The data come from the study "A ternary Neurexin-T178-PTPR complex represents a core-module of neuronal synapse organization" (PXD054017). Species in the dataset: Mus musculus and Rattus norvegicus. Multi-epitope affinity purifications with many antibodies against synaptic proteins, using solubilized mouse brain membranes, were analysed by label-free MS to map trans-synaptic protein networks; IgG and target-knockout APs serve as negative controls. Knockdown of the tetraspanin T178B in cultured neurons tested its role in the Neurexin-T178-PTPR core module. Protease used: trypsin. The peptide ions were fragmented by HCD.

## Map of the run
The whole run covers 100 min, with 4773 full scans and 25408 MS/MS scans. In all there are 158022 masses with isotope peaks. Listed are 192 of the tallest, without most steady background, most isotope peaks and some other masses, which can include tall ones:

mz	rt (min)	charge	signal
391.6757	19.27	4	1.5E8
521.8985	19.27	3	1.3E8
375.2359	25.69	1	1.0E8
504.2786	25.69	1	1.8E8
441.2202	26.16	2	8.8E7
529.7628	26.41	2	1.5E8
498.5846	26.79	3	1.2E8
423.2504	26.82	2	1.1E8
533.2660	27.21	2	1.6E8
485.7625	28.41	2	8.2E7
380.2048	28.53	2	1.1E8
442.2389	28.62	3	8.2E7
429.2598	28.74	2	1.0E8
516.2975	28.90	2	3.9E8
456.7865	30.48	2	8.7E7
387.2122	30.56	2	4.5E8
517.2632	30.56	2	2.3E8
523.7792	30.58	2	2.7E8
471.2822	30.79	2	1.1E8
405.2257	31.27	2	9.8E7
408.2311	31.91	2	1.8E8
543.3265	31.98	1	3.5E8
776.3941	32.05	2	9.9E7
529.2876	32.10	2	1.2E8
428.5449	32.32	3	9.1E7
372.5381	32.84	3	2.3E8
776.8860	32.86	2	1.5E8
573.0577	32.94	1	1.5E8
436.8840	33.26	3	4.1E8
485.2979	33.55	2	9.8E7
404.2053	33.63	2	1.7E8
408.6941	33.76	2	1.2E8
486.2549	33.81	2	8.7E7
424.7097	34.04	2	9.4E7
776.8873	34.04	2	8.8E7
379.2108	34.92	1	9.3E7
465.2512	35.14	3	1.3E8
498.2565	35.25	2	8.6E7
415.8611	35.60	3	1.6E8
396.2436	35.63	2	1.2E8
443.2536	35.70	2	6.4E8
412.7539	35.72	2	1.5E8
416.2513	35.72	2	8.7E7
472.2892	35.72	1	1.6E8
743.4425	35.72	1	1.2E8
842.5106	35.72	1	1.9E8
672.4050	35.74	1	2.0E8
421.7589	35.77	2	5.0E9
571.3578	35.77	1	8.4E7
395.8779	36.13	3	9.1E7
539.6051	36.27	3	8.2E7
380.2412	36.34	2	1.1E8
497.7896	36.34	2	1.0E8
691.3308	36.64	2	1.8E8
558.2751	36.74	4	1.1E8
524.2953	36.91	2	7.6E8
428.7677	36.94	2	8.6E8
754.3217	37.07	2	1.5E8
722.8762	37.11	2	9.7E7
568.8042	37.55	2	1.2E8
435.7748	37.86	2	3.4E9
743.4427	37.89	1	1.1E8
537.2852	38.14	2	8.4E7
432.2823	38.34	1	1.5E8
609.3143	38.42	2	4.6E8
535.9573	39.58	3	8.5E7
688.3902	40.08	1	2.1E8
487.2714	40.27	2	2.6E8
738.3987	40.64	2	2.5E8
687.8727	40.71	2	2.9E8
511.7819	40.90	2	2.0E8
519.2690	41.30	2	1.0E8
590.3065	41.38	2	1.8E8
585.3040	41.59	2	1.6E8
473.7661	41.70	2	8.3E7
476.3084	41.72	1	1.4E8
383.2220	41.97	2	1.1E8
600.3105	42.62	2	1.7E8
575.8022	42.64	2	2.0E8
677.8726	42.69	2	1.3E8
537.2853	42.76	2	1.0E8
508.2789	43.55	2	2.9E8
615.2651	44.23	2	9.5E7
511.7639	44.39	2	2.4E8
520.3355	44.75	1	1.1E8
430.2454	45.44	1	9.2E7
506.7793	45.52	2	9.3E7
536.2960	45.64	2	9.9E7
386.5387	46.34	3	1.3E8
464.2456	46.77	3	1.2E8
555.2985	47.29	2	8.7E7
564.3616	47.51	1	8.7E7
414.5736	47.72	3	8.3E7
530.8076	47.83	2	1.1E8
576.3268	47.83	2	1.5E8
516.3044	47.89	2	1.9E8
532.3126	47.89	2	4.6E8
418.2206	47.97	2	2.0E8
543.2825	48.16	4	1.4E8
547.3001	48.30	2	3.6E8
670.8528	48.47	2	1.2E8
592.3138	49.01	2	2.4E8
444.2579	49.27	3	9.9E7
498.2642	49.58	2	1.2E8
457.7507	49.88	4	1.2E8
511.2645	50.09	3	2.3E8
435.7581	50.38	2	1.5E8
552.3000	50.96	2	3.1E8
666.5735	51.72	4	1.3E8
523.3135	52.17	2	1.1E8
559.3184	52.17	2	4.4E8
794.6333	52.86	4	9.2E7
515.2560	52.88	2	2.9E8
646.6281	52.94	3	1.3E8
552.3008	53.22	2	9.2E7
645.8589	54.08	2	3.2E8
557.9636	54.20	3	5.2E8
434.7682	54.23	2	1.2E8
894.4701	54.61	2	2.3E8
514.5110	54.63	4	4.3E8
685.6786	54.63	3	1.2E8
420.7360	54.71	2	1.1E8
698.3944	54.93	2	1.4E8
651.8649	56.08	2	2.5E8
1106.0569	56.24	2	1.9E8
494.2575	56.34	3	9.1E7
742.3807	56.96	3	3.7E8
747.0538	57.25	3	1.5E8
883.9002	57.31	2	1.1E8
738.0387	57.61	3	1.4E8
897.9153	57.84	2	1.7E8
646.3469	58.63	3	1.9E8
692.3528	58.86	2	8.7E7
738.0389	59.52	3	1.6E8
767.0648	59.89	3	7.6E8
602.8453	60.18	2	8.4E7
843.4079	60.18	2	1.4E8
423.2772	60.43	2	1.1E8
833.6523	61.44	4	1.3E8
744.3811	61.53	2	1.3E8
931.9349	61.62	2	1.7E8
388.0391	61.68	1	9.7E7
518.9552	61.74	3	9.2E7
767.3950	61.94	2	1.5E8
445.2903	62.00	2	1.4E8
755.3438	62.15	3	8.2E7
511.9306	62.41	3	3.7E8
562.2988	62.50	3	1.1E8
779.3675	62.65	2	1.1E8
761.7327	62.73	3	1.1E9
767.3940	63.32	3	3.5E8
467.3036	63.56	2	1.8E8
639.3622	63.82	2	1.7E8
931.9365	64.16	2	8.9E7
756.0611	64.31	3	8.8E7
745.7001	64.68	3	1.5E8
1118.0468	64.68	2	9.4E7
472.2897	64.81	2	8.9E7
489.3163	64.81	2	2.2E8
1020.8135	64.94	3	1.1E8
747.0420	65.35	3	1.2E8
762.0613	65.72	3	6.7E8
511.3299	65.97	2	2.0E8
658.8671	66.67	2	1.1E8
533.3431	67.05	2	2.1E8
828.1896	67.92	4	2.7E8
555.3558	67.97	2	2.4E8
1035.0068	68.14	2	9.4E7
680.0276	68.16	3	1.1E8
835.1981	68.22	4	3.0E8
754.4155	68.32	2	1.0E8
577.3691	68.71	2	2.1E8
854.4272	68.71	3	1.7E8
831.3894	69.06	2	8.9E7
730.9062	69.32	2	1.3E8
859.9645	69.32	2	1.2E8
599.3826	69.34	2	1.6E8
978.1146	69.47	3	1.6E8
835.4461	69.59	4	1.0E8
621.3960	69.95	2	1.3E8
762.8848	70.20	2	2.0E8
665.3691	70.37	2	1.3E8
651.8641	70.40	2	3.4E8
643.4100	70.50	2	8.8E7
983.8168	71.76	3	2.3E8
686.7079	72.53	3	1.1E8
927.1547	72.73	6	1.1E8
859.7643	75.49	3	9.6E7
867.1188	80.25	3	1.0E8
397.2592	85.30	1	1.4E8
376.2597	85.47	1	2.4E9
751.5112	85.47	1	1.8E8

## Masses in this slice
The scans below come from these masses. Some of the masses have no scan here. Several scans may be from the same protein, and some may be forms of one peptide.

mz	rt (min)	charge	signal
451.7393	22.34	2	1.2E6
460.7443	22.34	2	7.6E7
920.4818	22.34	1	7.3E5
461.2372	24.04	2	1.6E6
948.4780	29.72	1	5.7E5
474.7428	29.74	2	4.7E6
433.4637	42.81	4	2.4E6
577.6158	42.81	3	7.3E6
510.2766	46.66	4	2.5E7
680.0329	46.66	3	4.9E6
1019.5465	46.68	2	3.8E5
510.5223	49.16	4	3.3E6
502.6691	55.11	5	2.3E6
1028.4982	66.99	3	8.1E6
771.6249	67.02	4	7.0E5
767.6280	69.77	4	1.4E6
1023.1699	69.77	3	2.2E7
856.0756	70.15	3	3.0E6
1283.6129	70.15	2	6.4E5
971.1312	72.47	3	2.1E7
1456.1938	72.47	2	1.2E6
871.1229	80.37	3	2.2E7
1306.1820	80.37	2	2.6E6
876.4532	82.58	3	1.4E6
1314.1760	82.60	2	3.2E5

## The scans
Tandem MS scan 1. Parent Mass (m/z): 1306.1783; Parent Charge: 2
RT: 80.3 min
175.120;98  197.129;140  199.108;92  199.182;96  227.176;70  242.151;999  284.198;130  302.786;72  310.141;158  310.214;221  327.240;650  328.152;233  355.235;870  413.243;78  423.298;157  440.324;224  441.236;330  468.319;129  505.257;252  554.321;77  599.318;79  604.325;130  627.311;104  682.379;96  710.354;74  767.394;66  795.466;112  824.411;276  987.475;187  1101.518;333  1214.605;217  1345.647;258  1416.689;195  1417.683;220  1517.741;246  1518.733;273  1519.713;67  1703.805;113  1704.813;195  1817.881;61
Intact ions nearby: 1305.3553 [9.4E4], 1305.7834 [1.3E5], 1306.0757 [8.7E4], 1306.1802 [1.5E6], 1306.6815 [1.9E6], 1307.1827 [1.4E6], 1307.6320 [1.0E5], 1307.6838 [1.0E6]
Top candidate: AGLILPTELWTAMLNYGYVGC(cam)IR [99%]
Source protein: Neurexin-3 (Nrxn3, Q6P9K9, Mus musculus)
Fragment annotation:
| m/z | ion |
|---|---|
| 242.151 | b3 |
| 355.235 | b4 |
| 327.240 | a4 |
| 1101.518 | y9 |
| 441.236 | internal LPTE |
| 824.411 | y7 |
| 1518.733 | y13 isotope |
| 1345.647 | y11 |
| 505.257 | y4 |
| 1517.741 | y13 |
| 328.152 | internal PTE |
| 440.324 | a5 |
| 1417.683 | y12 isotope |
| 1214.605 | y10 |
| 1704.813 | y14 isotope |
| 1416.689 | y12 |
| 987.475 | y8 |
| 310.141 | internal PTE-H2O |
| 284.198 | internal GLI |
| 604.325 | y5 |
| 468.319 | b5 |
| 1703.805 | y14 |
| 795.466 | b8 |
| 175.120 | y1 |
| 199.182 | internal LI-CO |
| 199.108 | internal PT |
| 227.176 | internal LI |
| 767.394 | y6 |

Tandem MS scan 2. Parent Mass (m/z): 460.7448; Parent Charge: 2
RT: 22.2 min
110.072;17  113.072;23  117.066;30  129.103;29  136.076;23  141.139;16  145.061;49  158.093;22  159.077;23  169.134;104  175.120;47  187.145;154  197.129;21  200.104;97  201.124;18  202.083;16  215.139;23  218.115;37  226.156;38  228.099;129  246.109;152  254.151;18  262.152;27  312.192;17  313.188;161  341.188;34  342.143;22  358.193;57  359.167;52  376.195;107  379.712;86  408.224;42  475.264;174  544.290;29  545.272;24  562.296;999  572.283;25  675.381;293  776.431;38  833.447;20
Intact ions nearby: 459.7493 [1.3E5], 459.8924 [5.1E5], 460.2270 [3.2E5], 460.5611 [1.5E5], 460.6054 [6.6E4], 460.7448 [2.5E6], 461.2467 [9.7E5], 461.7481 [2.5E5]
Top candidate: SGTISVNSR [99%]
Source protein: Neurexin-3 (Nrxn3, Q6P9K9, Mus musculus)
Fragment annotation:
| m/z | ion |
|---|---|
| 562.296 | y5 |
| 675.381 | y6 |
| 475.264 | y4 |
| 187.145 | internal TI-CO |
| 246.109 | b3 |
| 228.099 | b3-H2O |
| 376.195 | y3 |
| 379.712 | y7-H2O++ |
| 359.167 | y3-NH3 |
| 145.061 | b2 |
| 175.120 | y1 |
| 408.224 | y8-H2O++ |
| 776.431 | y7 |
| 218.115 | a3 |
| 341.188 | b4-H2O |
| 117.066 | a2 |
| 544.290 | y5-H2O |
| 262.152 | y2 |
| 545.272 | y5-NH3 |
| 159.077 | internal GT |
| 215.139 | internal TI |
| 158.093 | y1-NH3 |
| 197.129 | internal TI-H2O |
| 833.447 | y8 |
| 201.124 | internal IS |
| 202.083 | internal NS |

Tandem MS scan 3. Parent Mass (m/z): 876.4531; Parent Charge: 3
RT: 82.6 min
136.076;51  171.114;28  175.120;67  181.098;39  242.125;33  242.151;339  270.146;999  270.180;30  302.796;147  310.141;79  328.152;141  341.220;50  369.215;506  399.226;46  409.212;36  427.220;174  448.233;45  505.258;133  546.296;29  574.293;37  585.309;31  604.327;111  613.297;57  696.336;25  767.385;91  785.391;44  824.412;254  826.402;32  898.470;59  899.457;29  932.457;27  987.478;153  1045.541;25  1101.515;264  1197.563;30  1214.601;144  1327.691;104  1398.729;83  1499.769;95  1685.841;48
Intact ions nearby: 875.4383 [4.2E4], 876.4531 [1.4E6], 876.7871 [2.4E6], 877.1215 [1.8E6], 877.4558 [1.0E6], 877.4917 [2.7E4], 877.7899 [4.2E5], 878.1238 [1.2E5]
Relative to scan 1, this peptide measures about 16.00 Da heavier. Shared peaks include scan 1's y1, y4, y5, y6, y7, y8, y9 and y10.
Top candidate: AGLILPTELWTAM(ox)LNYGYVGC(cam)IR [90%]
Source protein: Neurexin-3 (Nrxn3, Q6P9K9, Mus musculus)
Fragment annotation:
| m/z | ion |
|---|---|
| 242.151 | b3 |
| 1101.515 | y9 |
| 824.412 | y7 |
| 987.478 | y8 |
| 1214.601 | y10 |
| 328.152 | internal PTE |
| 505.258 | y4 |
| 604.327 | y5 |
| 767.385 | y6 |
| 310.141 | internal PTE-H2O |
| 175.120 | y1 |
| 136.076 | imm Y |
| 448.233 | y3 |

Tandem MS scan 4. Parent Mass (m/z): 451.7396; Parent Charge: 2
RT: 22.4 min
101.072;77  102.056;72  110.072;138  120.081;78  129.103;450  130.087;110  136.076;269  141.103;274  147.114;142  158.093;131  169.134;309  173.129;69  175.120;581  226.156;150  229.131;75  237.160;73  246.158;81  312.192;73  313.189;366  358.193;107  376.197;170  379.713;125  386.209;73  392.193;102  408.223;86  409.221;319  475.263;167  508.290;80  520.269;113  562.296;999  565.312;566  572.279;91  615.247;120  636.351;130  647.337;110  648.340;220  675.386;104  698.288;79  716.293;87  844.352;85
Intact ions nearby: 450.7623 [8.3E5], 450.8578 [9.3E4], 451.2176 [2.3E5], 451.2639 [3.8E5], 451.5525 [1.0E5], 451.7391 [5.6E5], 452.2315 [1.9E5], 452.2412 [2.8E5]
Against scan 2, this peptide measures about 18.01 Da lighter. Recurring here: that scan's y1, y3, y4, y5 and y6.
Top candidate: SGT(-h2o)ISVNSR [75%]; else S(-h2o)GTISVNSR [15%]
Positional isomers that this scan does not fully resolve.
Source protein: Neurexin-3 (Nrxn3, Q6P9K9, Mus musculus)
Fragment annotation (best match):
| m/z | ion |
|---|---|
| 562.296 | y5 |
| 175.120 | y1 |
| 376.197 | y3 |
| 475.263 | y4 |
| 158.093 | y1-NH3 |
| 379.713 | y7++ |
| 675.386 | y6 |
| 408.223 | y8++ |
| 229.131 | y4-H2O++ |

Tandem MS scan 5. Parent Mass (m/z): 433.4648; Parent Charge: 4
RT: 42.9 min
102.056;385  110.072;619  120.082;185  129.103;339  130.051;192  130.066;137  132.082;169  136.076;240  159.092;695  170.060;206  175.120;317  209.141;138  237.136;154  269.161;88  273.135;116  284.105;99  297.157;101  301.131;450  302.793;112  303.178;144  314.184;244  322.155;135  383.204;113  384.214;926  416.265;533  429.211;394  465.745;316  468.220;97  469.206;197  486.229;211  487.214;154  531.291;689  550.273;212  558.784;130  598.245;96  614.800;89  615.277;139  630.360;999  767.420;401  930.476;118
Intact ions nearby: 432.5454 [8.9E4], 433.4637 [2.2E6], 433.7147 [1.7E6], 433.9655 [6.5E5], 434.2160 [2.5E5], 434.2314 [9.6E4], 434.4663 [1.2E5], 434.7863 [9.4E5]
Top candidate: KANDGEWYHVDIQR [99%]
Source protein: Neurexin-3 (Nrxn3, Q6P9K9, Mus musculus)
Fragment annotation:
| m/z | ion |
|---|---|
| 630.360 | y5 |
| 384.214 | y6++ |
| 159.092 | imm W |
| 531.291 | y4 |
| 110.072 | imm H |
| 416.265 | y3 |
| 301.131 | internal YH |
| 767.420 | y6 |
| 429.211 | b4 |
| 102.056 | imm E |
| 175.120 | y1 |
| 465.745 | y7++ |
| 314.184 | b3 |
| 136.076 | imm Y |
| 550.273 | y8-NH3++ |
| 486.229 | b5 |
| 469.206 | b5-NH3 |
| 487.214 | internal WYH |
| 237.136 | internal HV |
| 303.178 | y2 |
| 615.277 | b6 |
| 209.141 | internal HV-CO |
| 558.784 | y8++ |
| 930.476 | y7 |
| 273.135 | internal YH-CO |
| 297.157 | b3-NH3 |
| 468.220 | b5-H2O |
| 598.245 | b6-NH3 |
| 614.800 | y9-NH3++ |

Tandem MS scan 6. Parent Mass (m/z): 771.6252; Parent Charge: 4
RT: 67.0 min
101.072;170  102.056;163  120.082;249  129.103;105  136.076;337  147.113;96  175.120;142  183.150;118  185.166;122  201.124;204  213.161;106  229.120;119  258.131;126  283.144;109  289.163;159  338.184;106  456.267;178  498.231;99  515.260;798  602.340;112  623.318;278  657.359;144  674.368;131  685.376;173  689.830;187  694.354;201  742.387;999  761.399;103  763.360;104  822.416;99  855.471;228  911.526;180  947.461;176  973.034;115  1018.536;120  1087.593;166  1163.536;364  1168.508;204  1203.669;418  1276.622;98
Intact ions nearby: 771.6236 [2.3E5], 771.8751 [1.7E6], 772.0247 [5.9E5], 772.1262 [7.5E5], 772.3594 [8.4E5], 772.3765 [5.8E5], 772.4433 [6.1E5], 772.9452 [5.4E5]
Top candidate: RTPFTASGESEILDLEGDM(ox)YLGGLPENR [90%]
Source protein: Neurexin-3 (Nrxn3, Q6P9K9, Mus musculus)
Fragment annotation:
| m/z | ion |
|---|---|
| 742.387 | y7 |
| 515.260 | y4 |
| 1163.536 | b11 |
| 136.076 | imm Y |
| 120.082 | imm F |
| 855.471 | y8 |
| 201.124 | internal LD-CO |
| 947.461 | b9 |
| 102.056 | imm E |
| 289.163 | y2 |
| 175.120 | y1 |
| 674.368 | b6 |
| 258.131 | y4++ |
| 1018.536 | y9 |
| 229.120 | internal LD |
| 338.184 | b3-NH3 |
| 761.399 | b7 |
| 498.231 | y4-NH3 |
| 1276.622 | b12 |

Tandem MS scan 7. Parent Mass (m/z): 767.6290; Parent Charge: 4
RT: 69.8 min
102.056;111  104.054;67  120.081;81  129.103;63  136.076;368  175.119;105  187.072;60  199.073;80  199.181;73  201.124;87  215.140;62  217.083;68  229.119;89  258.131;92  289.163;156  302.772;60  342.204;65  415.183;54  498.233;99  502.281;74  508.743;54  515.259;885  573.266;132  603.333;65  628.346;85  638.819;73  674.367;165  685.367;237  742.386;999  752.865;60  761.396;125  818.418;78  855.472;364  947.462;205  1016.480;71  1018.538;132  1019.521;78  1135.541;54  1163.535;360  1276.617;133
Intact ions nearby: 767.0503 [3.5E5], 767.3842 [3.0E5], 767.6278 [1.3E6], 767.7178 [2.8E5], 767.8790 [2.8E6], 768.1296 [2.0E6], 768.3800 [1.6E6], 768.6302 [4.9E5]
Against scan 6, the neutral mass is about 15.98 Da lighter. The peaks in common include that scan's b12, y1, y2, y4, y4++, y7, y8 and y9.
Top candidate: RTPFTASGESEILDLEGDMYLGGLPENR [99%]
Source protein: Neurexin-3 (Nrxn3, Q6P9K9, Mus musculus)
Fragment annotation:
| m/z | ion |
|---|---|
| 742.386 | y7 |
| 515.259 | y4 |
| 136.076 | imm Y |
| 855.472 | y8 |
| 1163.535 | b11 |
| 685.367 | y6 |
| 947.462 | b9 |
| 674.367 | b6 |
| 289.163 | y2 |
| 1276.617 | b12 |
| 573.266 | b11-H2O++ |
| 1018.538 | y9 |
| 761.396 | b7 |
| 102.056 | imm E |
| 175.119 | y1 |
| 498.233 | y4-NH3 |
| 258.131 | y4++ |
| 229.119 | internal LD |
| 201.124 | internal LD-CO |
| 628.346 | y5 |
| 120.081 | imm F |
| 199.073 | internal ES-H2O |
| 818.418 | b8 |
| 502.281 | b4 |
| 638.819 | b12++ |
| 1016.480 | b10-H2O |
| 217.083 | internal ES |
| 104.054 | imm M |
| 342.204 | internal ILD |
| 603.333 | b5 |
| 752.865 | b14++ |
| 187.072 | internal GE |
| 1135.541 | a11 |
| 508.743 | b10-H2O++ |
| 415.183 | internal DLEG |

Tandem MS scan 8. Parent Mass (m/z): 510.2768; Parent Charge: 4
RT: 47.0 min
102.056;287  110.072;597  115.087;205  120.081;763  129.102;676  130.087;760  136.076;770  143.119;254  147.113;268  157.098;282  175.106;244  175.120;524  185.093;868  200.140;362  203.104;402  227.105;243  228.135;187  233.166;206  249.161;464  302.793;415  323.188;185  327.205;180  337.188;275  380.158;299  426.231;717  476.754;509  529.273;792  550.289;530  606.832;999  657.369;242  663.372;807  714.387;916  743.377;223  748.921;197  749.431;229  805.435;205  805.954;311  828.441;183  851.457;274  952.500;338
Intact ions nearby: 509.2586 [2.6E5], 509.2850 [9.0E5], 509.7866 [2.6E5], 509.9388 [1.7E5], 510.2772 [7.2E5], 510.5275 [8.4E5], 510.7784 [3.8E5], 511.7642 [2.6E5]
Top candidate: TTEPNGLILFTHGKPQER [99%]
Source protein: Neurexin-3 (Nrxn3, Q6P9K9, Mus musculus)
Fragment annotation:
| m/z | ion |
|---|---|
| 606.832 | y10++ |
| 714.387 | y6 |
| 185.093 | b2-H2O |
| 663.372 | y11++ |
| 529.273 | y4 |
| 120.081 | imm F |
| 426.231 | y7++ |
| 110.072 | imm H |
| 550.289 | y9++ |
| 175.120 | y1 |
| 476.754 | y8++ |
| 203.104 | b2 |
| 952.500 | y8 |
| 102.056 | imm E |
| 851.457 | y7 |
| 175.106 | a2 |
| 227.105 | internal EP |
| 657.369 | y5 |

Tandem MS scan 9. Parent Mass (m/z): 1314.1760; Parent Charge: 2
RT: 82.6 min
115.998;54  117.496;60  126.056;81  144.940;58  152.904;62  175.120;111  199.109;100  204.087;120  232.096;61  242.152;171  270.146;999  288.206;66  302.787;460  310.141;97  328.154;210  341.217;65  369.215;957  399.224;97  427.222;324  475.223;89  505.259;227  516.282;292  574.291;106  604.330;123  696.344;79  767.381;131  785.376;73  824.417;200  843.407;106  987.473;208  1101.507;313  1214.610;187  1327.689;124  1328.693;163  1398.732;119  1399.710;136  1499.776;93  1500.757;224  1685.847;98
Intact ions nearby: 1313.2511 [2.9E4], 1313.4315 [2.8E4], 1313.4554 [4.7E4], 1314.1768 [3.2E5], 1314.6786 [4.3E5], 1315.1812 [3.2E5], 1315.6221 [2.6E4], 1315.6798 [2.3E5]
The same neutral mass as scan 3, in a different charge state and at about the same time. Shared peaks include scan 3's y1, y4, y5, y6, y7, y8, y9 and y10.
Top candidate: AGLILPTELWTAM(ox)LNYGYVGC(cam)IR [90%]
Source protein: Neurexin-3 (Nrxn3, Q6P9K9, Mus musculus)
Fragment annotation:
| m/z | ion |
|---|---|
| 1101.507 | y9 |
| 505.259 | y4 |
| 328.154 | internal PTE |
| 987.473 | y8 |
| 824.417 | y7 |
| 1214.610 | y10 |
| 242.152 | b3 |
| 767.381 | y6 |
| 604.330 | y5 |
| 175.120 | y1 |
| 310.141 | internal PTE-H2O |
| 288.206 | y2 |

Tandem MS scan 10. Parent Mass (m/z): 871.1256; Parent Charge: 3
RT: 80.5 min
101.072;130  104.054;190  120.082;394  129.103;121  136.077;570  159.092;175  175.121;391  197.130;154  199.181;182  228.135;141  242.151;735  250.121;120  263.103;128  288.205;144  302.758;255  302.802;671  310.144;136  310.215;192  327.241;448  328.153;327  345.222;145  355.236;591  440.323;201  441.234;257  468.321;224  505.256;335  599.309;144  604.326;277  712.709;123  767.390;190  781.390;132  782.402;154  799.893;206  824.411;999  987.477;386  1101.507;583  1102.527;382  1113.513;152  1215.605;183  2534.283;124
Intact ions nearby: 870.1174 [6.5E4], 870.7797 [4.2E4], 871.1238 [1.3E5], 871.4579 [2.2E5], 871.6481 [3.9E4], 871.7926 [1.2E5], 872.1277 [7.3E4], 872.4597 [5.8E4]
The same neutral mass as scan 1, at another charge and at about the same time. The peaks in common include that scan's b4, b5, y1, y4, y5, y6, y7 and y8.
Top candidate: AGLILPTELWTAMLNYGYVGC(cam)IR [99%]
Source protein: Neurexin-3 (Nrxn3, Q6P9K9, Mus musculus)
Fragment annotation:
| m/z | ion |
|---|---|
| 824.411 | y7 |
| 242.151 | b3 |
| 355.236 | b4 |
| 136.077 | imm Y |
| 327.241 | a4 |
| 175.121 | y1 |
| 987.477 | y8 |
| 505.256 | y4 |
| 328.153 | internal PTE |
| 604.326 | y5 |
| 441.234 | internal LPTE |
| 468.321 | b5 |
| 440.323 | a5 |
| 104.054 | imm M |
| 767.390 | y6 |
| 159.092 | imm W |
| 288.205 | y2 |
| 228.135 | internal LN |
| 310.144 | internal PTE-H2O |
| 101.072 | a2 |

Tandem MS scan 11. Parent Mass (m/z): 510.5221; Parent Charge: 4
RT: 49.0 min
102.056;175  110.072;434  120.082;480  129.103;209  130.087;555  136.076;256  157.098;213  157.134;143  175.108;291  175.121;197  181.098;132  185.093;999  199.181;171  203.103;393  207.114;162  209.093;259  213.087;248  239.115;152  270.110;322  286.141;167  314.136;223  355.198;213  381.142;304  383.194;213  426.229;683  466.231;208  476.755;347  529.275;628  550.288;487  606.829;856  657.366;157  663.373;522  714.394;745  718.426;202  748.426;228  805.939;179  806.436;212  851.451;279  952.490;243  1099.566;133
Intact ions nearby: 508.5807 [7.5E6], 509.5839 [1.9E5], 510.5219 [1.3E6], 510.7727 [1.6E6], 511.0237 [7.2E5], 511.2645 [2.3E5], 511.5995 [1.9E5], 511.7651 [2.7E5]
Against scan 8, this peptide measures about 0.98 Da heavier. The peaks in common include scan 8's y5, y6, y7, y7++, y8++, y9++, y10++ and y11++.
Top candidate: TTEPN(deam)GLILFTHGKPQER [98%]
Source protein: Neurexin-3 (Nrxn3, Q6P9K9, Mus musculus)
Fragment annotation:
| m/z | ion |
|---|---|
| 185.093 | b2-H2O |
| 606.829 | y10++ |
| 714.394 | y6 |
| 426.229 | y7++ |
| 529.275 | y4 |
| 663.373 | y11++ |
| 550.288 | y9++ |
| 120.082 | imm F |
| 110.072 | imm H |
| 203.103 | b2 |
| 476.755 | y8++ |
| 270.110 | internal PN(deam)G |
| 175.108 | a2 |
| 851.451 | y7 |
| 213.087 | internal PN(deam) |
| 748.426 | y13++ |
| 314.136 | b3-H2O |
| 383.194 | internal PN(deam)GL |
| 806.436 | y14++ isotope |
| 175.121 | y1 |
| 805.939 | y14++ |
| 102.056 | imm E |
| 286.141 | internal N(deam)GL |
| 657.366 | y5 |
| 239.115 | internal TH |
| 1099.566 | y9 |

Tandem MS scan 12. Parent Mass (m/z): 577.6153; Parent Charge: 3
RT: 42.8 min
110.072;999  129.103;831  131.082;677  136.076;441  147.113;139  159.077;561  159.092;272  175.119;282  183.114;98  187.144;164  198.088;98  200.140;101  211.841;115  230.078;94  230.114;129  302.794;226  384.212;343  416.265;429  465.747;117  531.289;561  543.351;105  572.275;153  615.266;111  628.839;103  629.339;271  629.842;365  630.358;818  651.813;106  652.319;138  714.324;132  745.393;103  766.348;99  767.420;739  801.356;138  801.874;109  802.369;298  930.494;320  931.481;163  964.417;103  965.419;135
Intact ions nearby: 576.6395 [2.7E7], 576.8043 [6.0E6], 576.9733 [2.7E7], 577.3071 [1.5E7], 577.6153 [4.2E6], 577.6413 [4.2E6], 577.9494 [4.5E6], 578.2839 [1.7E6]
The same neutral mass as scan 5, in a different charge state and at about the same time. The peaks in common include scan 5's y1, y3, y4, y5, y6, y6++, y7 and y7++.
Top candidate: KANDGEWYHVDIQR [99%]
Source protein: Neurexin-3 (Nrxn3, Q6P9K9, Mus musculus)
Fragment annotation:
| m/z | ion |
|---|---|
| 110.072 | imm H |
| 630.358 | y5 |
| 767.420 | y6 |
| 531.289 | y4 |
| 136.076 | imm Y |
| 416.265 | y3 |
| 384.212 | y6++ |
| 930.494 | y7 |
| 175.119 | y1 |
| 159.092 | imm W |
| 801.356 | b7 |
| 652.319 | y10++ isotope |
| 465.747 | y7++ |
| 615.266 | b6 |
| 801.874 | y13++ |
| 651.813 | y10++ |
| 964.417 | b8 |
| 200.140 | b2 |
| 766.348 | y12++ |
| 183.114 | b2-NH3 |
| 230.078 | internal ND |

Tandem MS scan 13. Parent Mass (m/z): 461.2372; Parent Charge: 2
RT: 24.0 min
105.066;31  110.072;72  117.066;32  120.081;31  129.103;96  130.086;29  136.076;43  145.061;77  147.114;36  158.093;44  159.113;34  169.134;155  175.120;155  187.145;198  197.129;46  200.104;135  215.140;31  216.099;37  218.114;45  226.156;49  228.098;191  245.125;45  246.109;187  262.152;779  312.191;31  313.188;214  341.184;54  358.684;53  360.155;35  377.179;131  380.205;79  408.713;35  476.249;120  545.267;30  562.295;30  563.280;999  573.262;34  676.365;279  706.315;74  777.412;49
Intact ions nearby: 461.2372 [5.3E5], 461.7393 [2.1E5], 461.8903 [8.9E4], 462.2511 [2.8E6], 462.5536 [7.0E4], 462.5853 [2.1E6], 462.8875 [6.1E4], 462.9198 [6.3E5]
Relative to scan 2, this peptide measures about 0.98 Da heavier. The peaks in common include that scan's b2, b3, y1 and y2. Moved by the same mass: scan 2's y3 to 377.179, y4 to 476.249, y5 to 563.280, y6 to 676.365, y7 to 777.412.
Top candidate: SGTISVN(deam)SR [99%]
Source protein: Neurexin-3 (Nrxn3, Q6P9K9, Mus musculus)
Fragment annotation:
| m/z | ion |
|---|---|
| 563.280 | y5 |
| 262.152 | y2 |
| 676.365 | y6 |
| 187.145 | internal TI-CO |
| 228.098 | b3-H2O |
| 246.109 | b3 |
| 175.120 | y1 |
| 377.179 | y3 |
| 476.249 | y4 |
| 380.205 | y7-H2O++ |
| 145.061 | b2 |
| 341.184 | b4-H2O |
| 777.412 | y7 |
| 197.129 | internal TI-H2O |
| 245.125 | y2-NH3 |
| 218.114 | a3 |
| 158.093 | y1-NH3 |
| 360.155 | y3-NH3 |
| 408.713 | y8-H2O++ |
| 117.066 | a2 |
| 215.140 | internal TI |
| 545.267 | y5-H2O |

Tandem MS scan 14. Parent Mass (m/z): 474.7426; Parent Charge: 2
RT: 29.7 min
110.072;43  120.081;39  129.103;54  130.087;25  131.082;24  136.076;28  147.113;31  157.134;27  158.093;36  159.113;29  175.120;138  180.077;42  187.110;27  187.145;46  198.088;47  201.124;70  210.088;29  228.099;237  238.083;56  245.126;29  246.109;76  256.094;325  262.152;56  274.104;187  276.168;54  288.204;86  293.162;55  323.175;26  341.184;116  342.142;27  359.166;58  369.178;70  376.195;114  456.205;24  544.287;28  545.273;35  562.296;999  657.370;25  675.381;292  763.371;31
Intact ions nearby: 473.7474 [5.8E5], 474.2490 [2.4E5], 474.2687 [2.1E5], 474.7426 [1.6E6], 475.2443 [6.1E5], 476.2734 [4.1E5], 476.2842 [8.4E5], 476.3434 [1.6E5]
Against scan 2, this peptide measures about 28.00 Da heavier. Shared peaks include scan 2's y1, y2, y3, y5 and y6. Moved by the same mass: that scan's b3 to 274.104.
Top candidate: (fo)-SGTISVNSR [85%]
Source protein: Neurexin-3 (Nrxn3, Q6P9K9, Mus musculus)
Fragment annotation:
| m/z | ion |
|---|---|
| 562.296 | y5 |
| 256.094 | b3-H2O |
| 675.381 | y6 |
| 274.104 | b3 |
| 175.120 | y1 |
| 376.195 | y3 |
| 246.109 | a3 |
| 201.124 | internal IS |
| 369.178 | b4-H2O |
| 359.166 | y3-NH3 |
| 262.152 | y2 |
| 158.093 | y1-NH3 |
| 545.273 | y5-NH3 |
| 159.113 | internal SV-CO |
| 245.126 | y2-NH3 |
| 544.287 | y5-H2O |
| 187.110 | internal SV |
| 657.370 | y6-H2O |
| 456.205 | b5-H2O |

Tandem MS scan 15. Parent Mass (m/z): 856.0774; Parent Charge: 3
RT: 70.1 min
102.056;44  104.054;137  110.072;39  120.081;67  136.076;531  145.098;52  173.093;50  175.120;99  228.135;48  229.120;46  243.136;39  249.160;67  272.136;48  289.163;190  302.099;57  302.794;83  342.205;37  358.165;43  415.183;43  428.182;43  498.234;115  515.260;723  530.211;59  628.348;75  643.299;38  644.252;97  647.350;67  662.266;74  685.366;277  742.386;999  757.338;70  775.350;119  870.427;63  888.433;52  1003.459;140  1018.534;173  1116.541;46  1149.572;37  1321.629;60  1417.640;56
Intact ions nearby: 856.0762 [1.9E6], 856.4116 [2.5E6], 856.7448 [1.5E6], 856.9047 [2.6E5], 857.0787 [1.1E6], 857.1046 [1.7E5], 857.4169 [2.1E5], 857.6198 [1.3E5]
Against scan 7, the neutral mass is about 501.28 Da lighter. Shared peaks include scan 7's y1, y2, y4, y5, y6, y7 and y9. Shifted by that mass: that scan's b6 to 173.093 (b2 here), b11 to 662.266 (b7 here), b12 to 775.350 (b8 here).
Top candidate: TASGESEILDLEGDMYLGGLPENR [99%]
Source protein: Neurexin-3 (Nrxn3, Q6P9K9, Mus musculus)
Fragment annotation:
| m/z | ion |
|---|---|
| 742.386 | y7 |
| 515.260 | y4 |
| 136.076 | imm Y |
| 685.366 | y6 |
| 289.163 | y2 |
| 1018.534 | y9 |
| 1003.459 | b10 |
| 104.054 | imm M |
| 775.350 | b8 |
| 498.234 | y4-NH3 |
| 175.120 | y1 |
| 644.252 | b7-H2O |
| 628.348 | y5 |
| 662.266 | b7 |
| 757.338 | b8-H2O |
| 870.427 | b9-H2O |
| 1321.629 | y12 |
| 302.099 | internal EGD |
| 1417.640 | b14 |
| 145.098 | a2 |
| 888.433 | b9 |
| 173.093 | b2 |
| 228.135 | internal LGG |
| 272.136 | y2-NH3 |
| 229.120 | internal LD |
| 1116.541 | b11 |
| 102.056 | imm E |
| 358.165 | internal DLE |
| 415.183 | internal DLEG |
| 428.182 | b5-H2O |
| 243.136 | internal EI |
| 342.205 | internal ILD |
| 1149.572 | y10 |

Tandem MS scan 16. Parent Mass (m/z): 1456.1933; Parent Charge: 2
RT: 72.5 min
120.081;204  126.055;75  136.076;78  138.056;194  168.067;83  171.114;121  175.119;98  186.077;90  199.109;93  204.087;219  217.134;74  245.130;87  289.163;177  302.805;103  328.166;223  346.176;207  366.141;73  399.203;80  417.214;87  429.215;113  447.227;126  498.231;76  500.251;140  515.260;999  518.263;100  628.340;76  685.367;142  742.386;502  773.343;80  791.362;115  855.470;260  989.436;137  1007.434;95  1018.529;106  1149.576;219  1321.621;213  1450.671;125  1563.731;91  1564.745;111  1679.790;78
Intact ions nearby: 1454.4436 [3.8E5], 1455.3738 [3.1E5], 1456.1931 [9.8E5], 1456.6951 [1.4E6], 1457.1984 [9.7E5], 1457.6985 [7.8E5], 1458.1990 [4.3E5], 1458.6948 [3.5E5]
Relative to scan 7, this peptide measures about 156.11 Da lighter. Shared peaks include that scan's y1, y2, y4, y5, y6, y7, y8 and y9. Moved by the same mass: scan 7's b4 to 346.176 (b3 here), b5 to 447.227 (b4 here), b6 to 518.263 (b5 here), b9 to 791.362 (b8 here), b11 to 1007.434 (b10 here).
Top candidate: TPFTASGESEILDLEGDMYLGGLPENR [99%]
Source protein: Neurexin-3 (Nrxn3, Q6P9K9, Mus musculus)
Fragment annotation:
| m/z | ion |
|---|---|
| 515.260 | y4 |
| 742.386 | y7 |
| 855.470 | y8 |
| 328.166 | b3-H2O |
| 1149.576 | y10 |
| 1321.621 | y12 |
| 346.176 | b3 |
| 120.081 | imm F |
| 289.163 | y2 |
| 685.367 | y6 |
| 500.251 | b5-H2O |
| 989.436 | b10-H2O |
| 447.227 | b4 |
| 1450.671 | y13 |
| 171.114 | a2 |
| 791.362 | b8 |
| 429.215 | b4-H2O |
| 1564.745 | y14 isotope |
| 1018.529 | y9 |
| 518.263 | b5 |
| 175.119 | y1 |
| 1007.434 | b10 |
| 199.109 | b2 |
| 1563.731 | y14 |
| 245.130 | internal PF |
| 417.214 | internal PFTA |
| 773.343 | b8-H2O |
| 136.076 | imm Y |
| 498.231 | y4-NH3 |
| 628.340 | y5 |
| 217.134 | internal PF-CO |

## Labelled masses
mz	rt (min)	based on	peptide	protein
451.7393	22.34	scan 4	SGT(-h2o)ISVNSR (site uncertain)	Nrxn3
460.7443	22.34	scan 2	SGTISVNSR	Nrxn3
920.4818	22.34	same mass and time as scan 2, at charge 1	SGTISVNSR	Nrxn3
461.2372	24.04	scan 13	SGTISVN(deam)SR	Nrxn3
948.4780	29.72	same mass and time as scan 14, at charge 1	(fo)-SGTISVNSR	Nrxn3
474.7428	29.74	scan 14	(fo)-SGTISVNSR	Nrxn3
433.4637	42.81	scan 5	KANDGEWYHVDIQR	Nrxn3
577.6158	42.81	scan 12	KANDGEWYHVDIQR	Nrxn3
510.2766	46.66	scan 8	TTEPNGLILFTHGKPQER	Nrxn3
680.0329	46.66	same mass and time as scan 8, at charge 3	TTEPNGLILFTHGKPQER	Nrxn3
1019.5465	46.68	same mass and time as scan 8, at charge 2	TTEPNGLILFTHGKPQER	Nrxn3
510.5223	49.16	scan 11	TTEPN(deam)GLILFTHGKPQER	Nrxn3
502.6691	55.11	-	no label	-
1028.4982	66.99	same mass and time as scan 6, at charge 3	RTPFTASGESEILDLEGDM(ox)YLGGLPENR	Nrxn3
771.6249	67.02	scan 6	RTPFTASGESEILDLEGDM(ox)YLGGLPENR	Nrxn3
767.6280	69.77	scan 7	RTPFTASGESEILDLEGDMYLGGLPENR	Nrxn3
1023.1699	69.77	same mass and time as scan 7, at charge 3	RTPFTASGESEILDLEGDMYLGGLPENR	Nrxn3
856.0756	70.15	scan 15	TASGESEILDLEGDMYLGGLPENR	Nrxn3
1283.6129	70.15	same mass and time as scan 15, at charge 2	TASGESEILDLEGDMYLGGLPENR	Nrxn3
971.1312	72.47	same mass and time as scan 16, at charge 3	TPFTASGESEILDLEGDMYLGGLPENR	Nrxn3
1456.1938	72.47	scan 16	TPFTASGESEILDLEGDMYLGGLPENR	Nrxn3
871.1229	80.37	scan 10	AGLILPTELWTAMLNYGYVGC(cam)IR	Nrxn3
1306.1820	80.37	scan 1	AGLILPTELWTAMLNYGYVGC(cam)IR	Nrxn3
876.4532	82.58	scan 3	AGLILPTELWTAM(ox)LNYGYVGC(cam)IR	Nrxn3
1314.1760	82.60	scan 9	AGLILPTELWTAM(ox)LNYGYVGC(cam)IR	Nrxn3

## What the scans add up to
- Scans 1, 2, 3, 4, 5, 6, 7, 8, 9, 10, 11, 12, 13, 14, 15 and 16: 7 peptides of Neurexin-3 (Nrxn3, Q6P9K9, Mus musculus). These scans cover residues 477-494, 536-549 and 553-612 of its 1571 residues.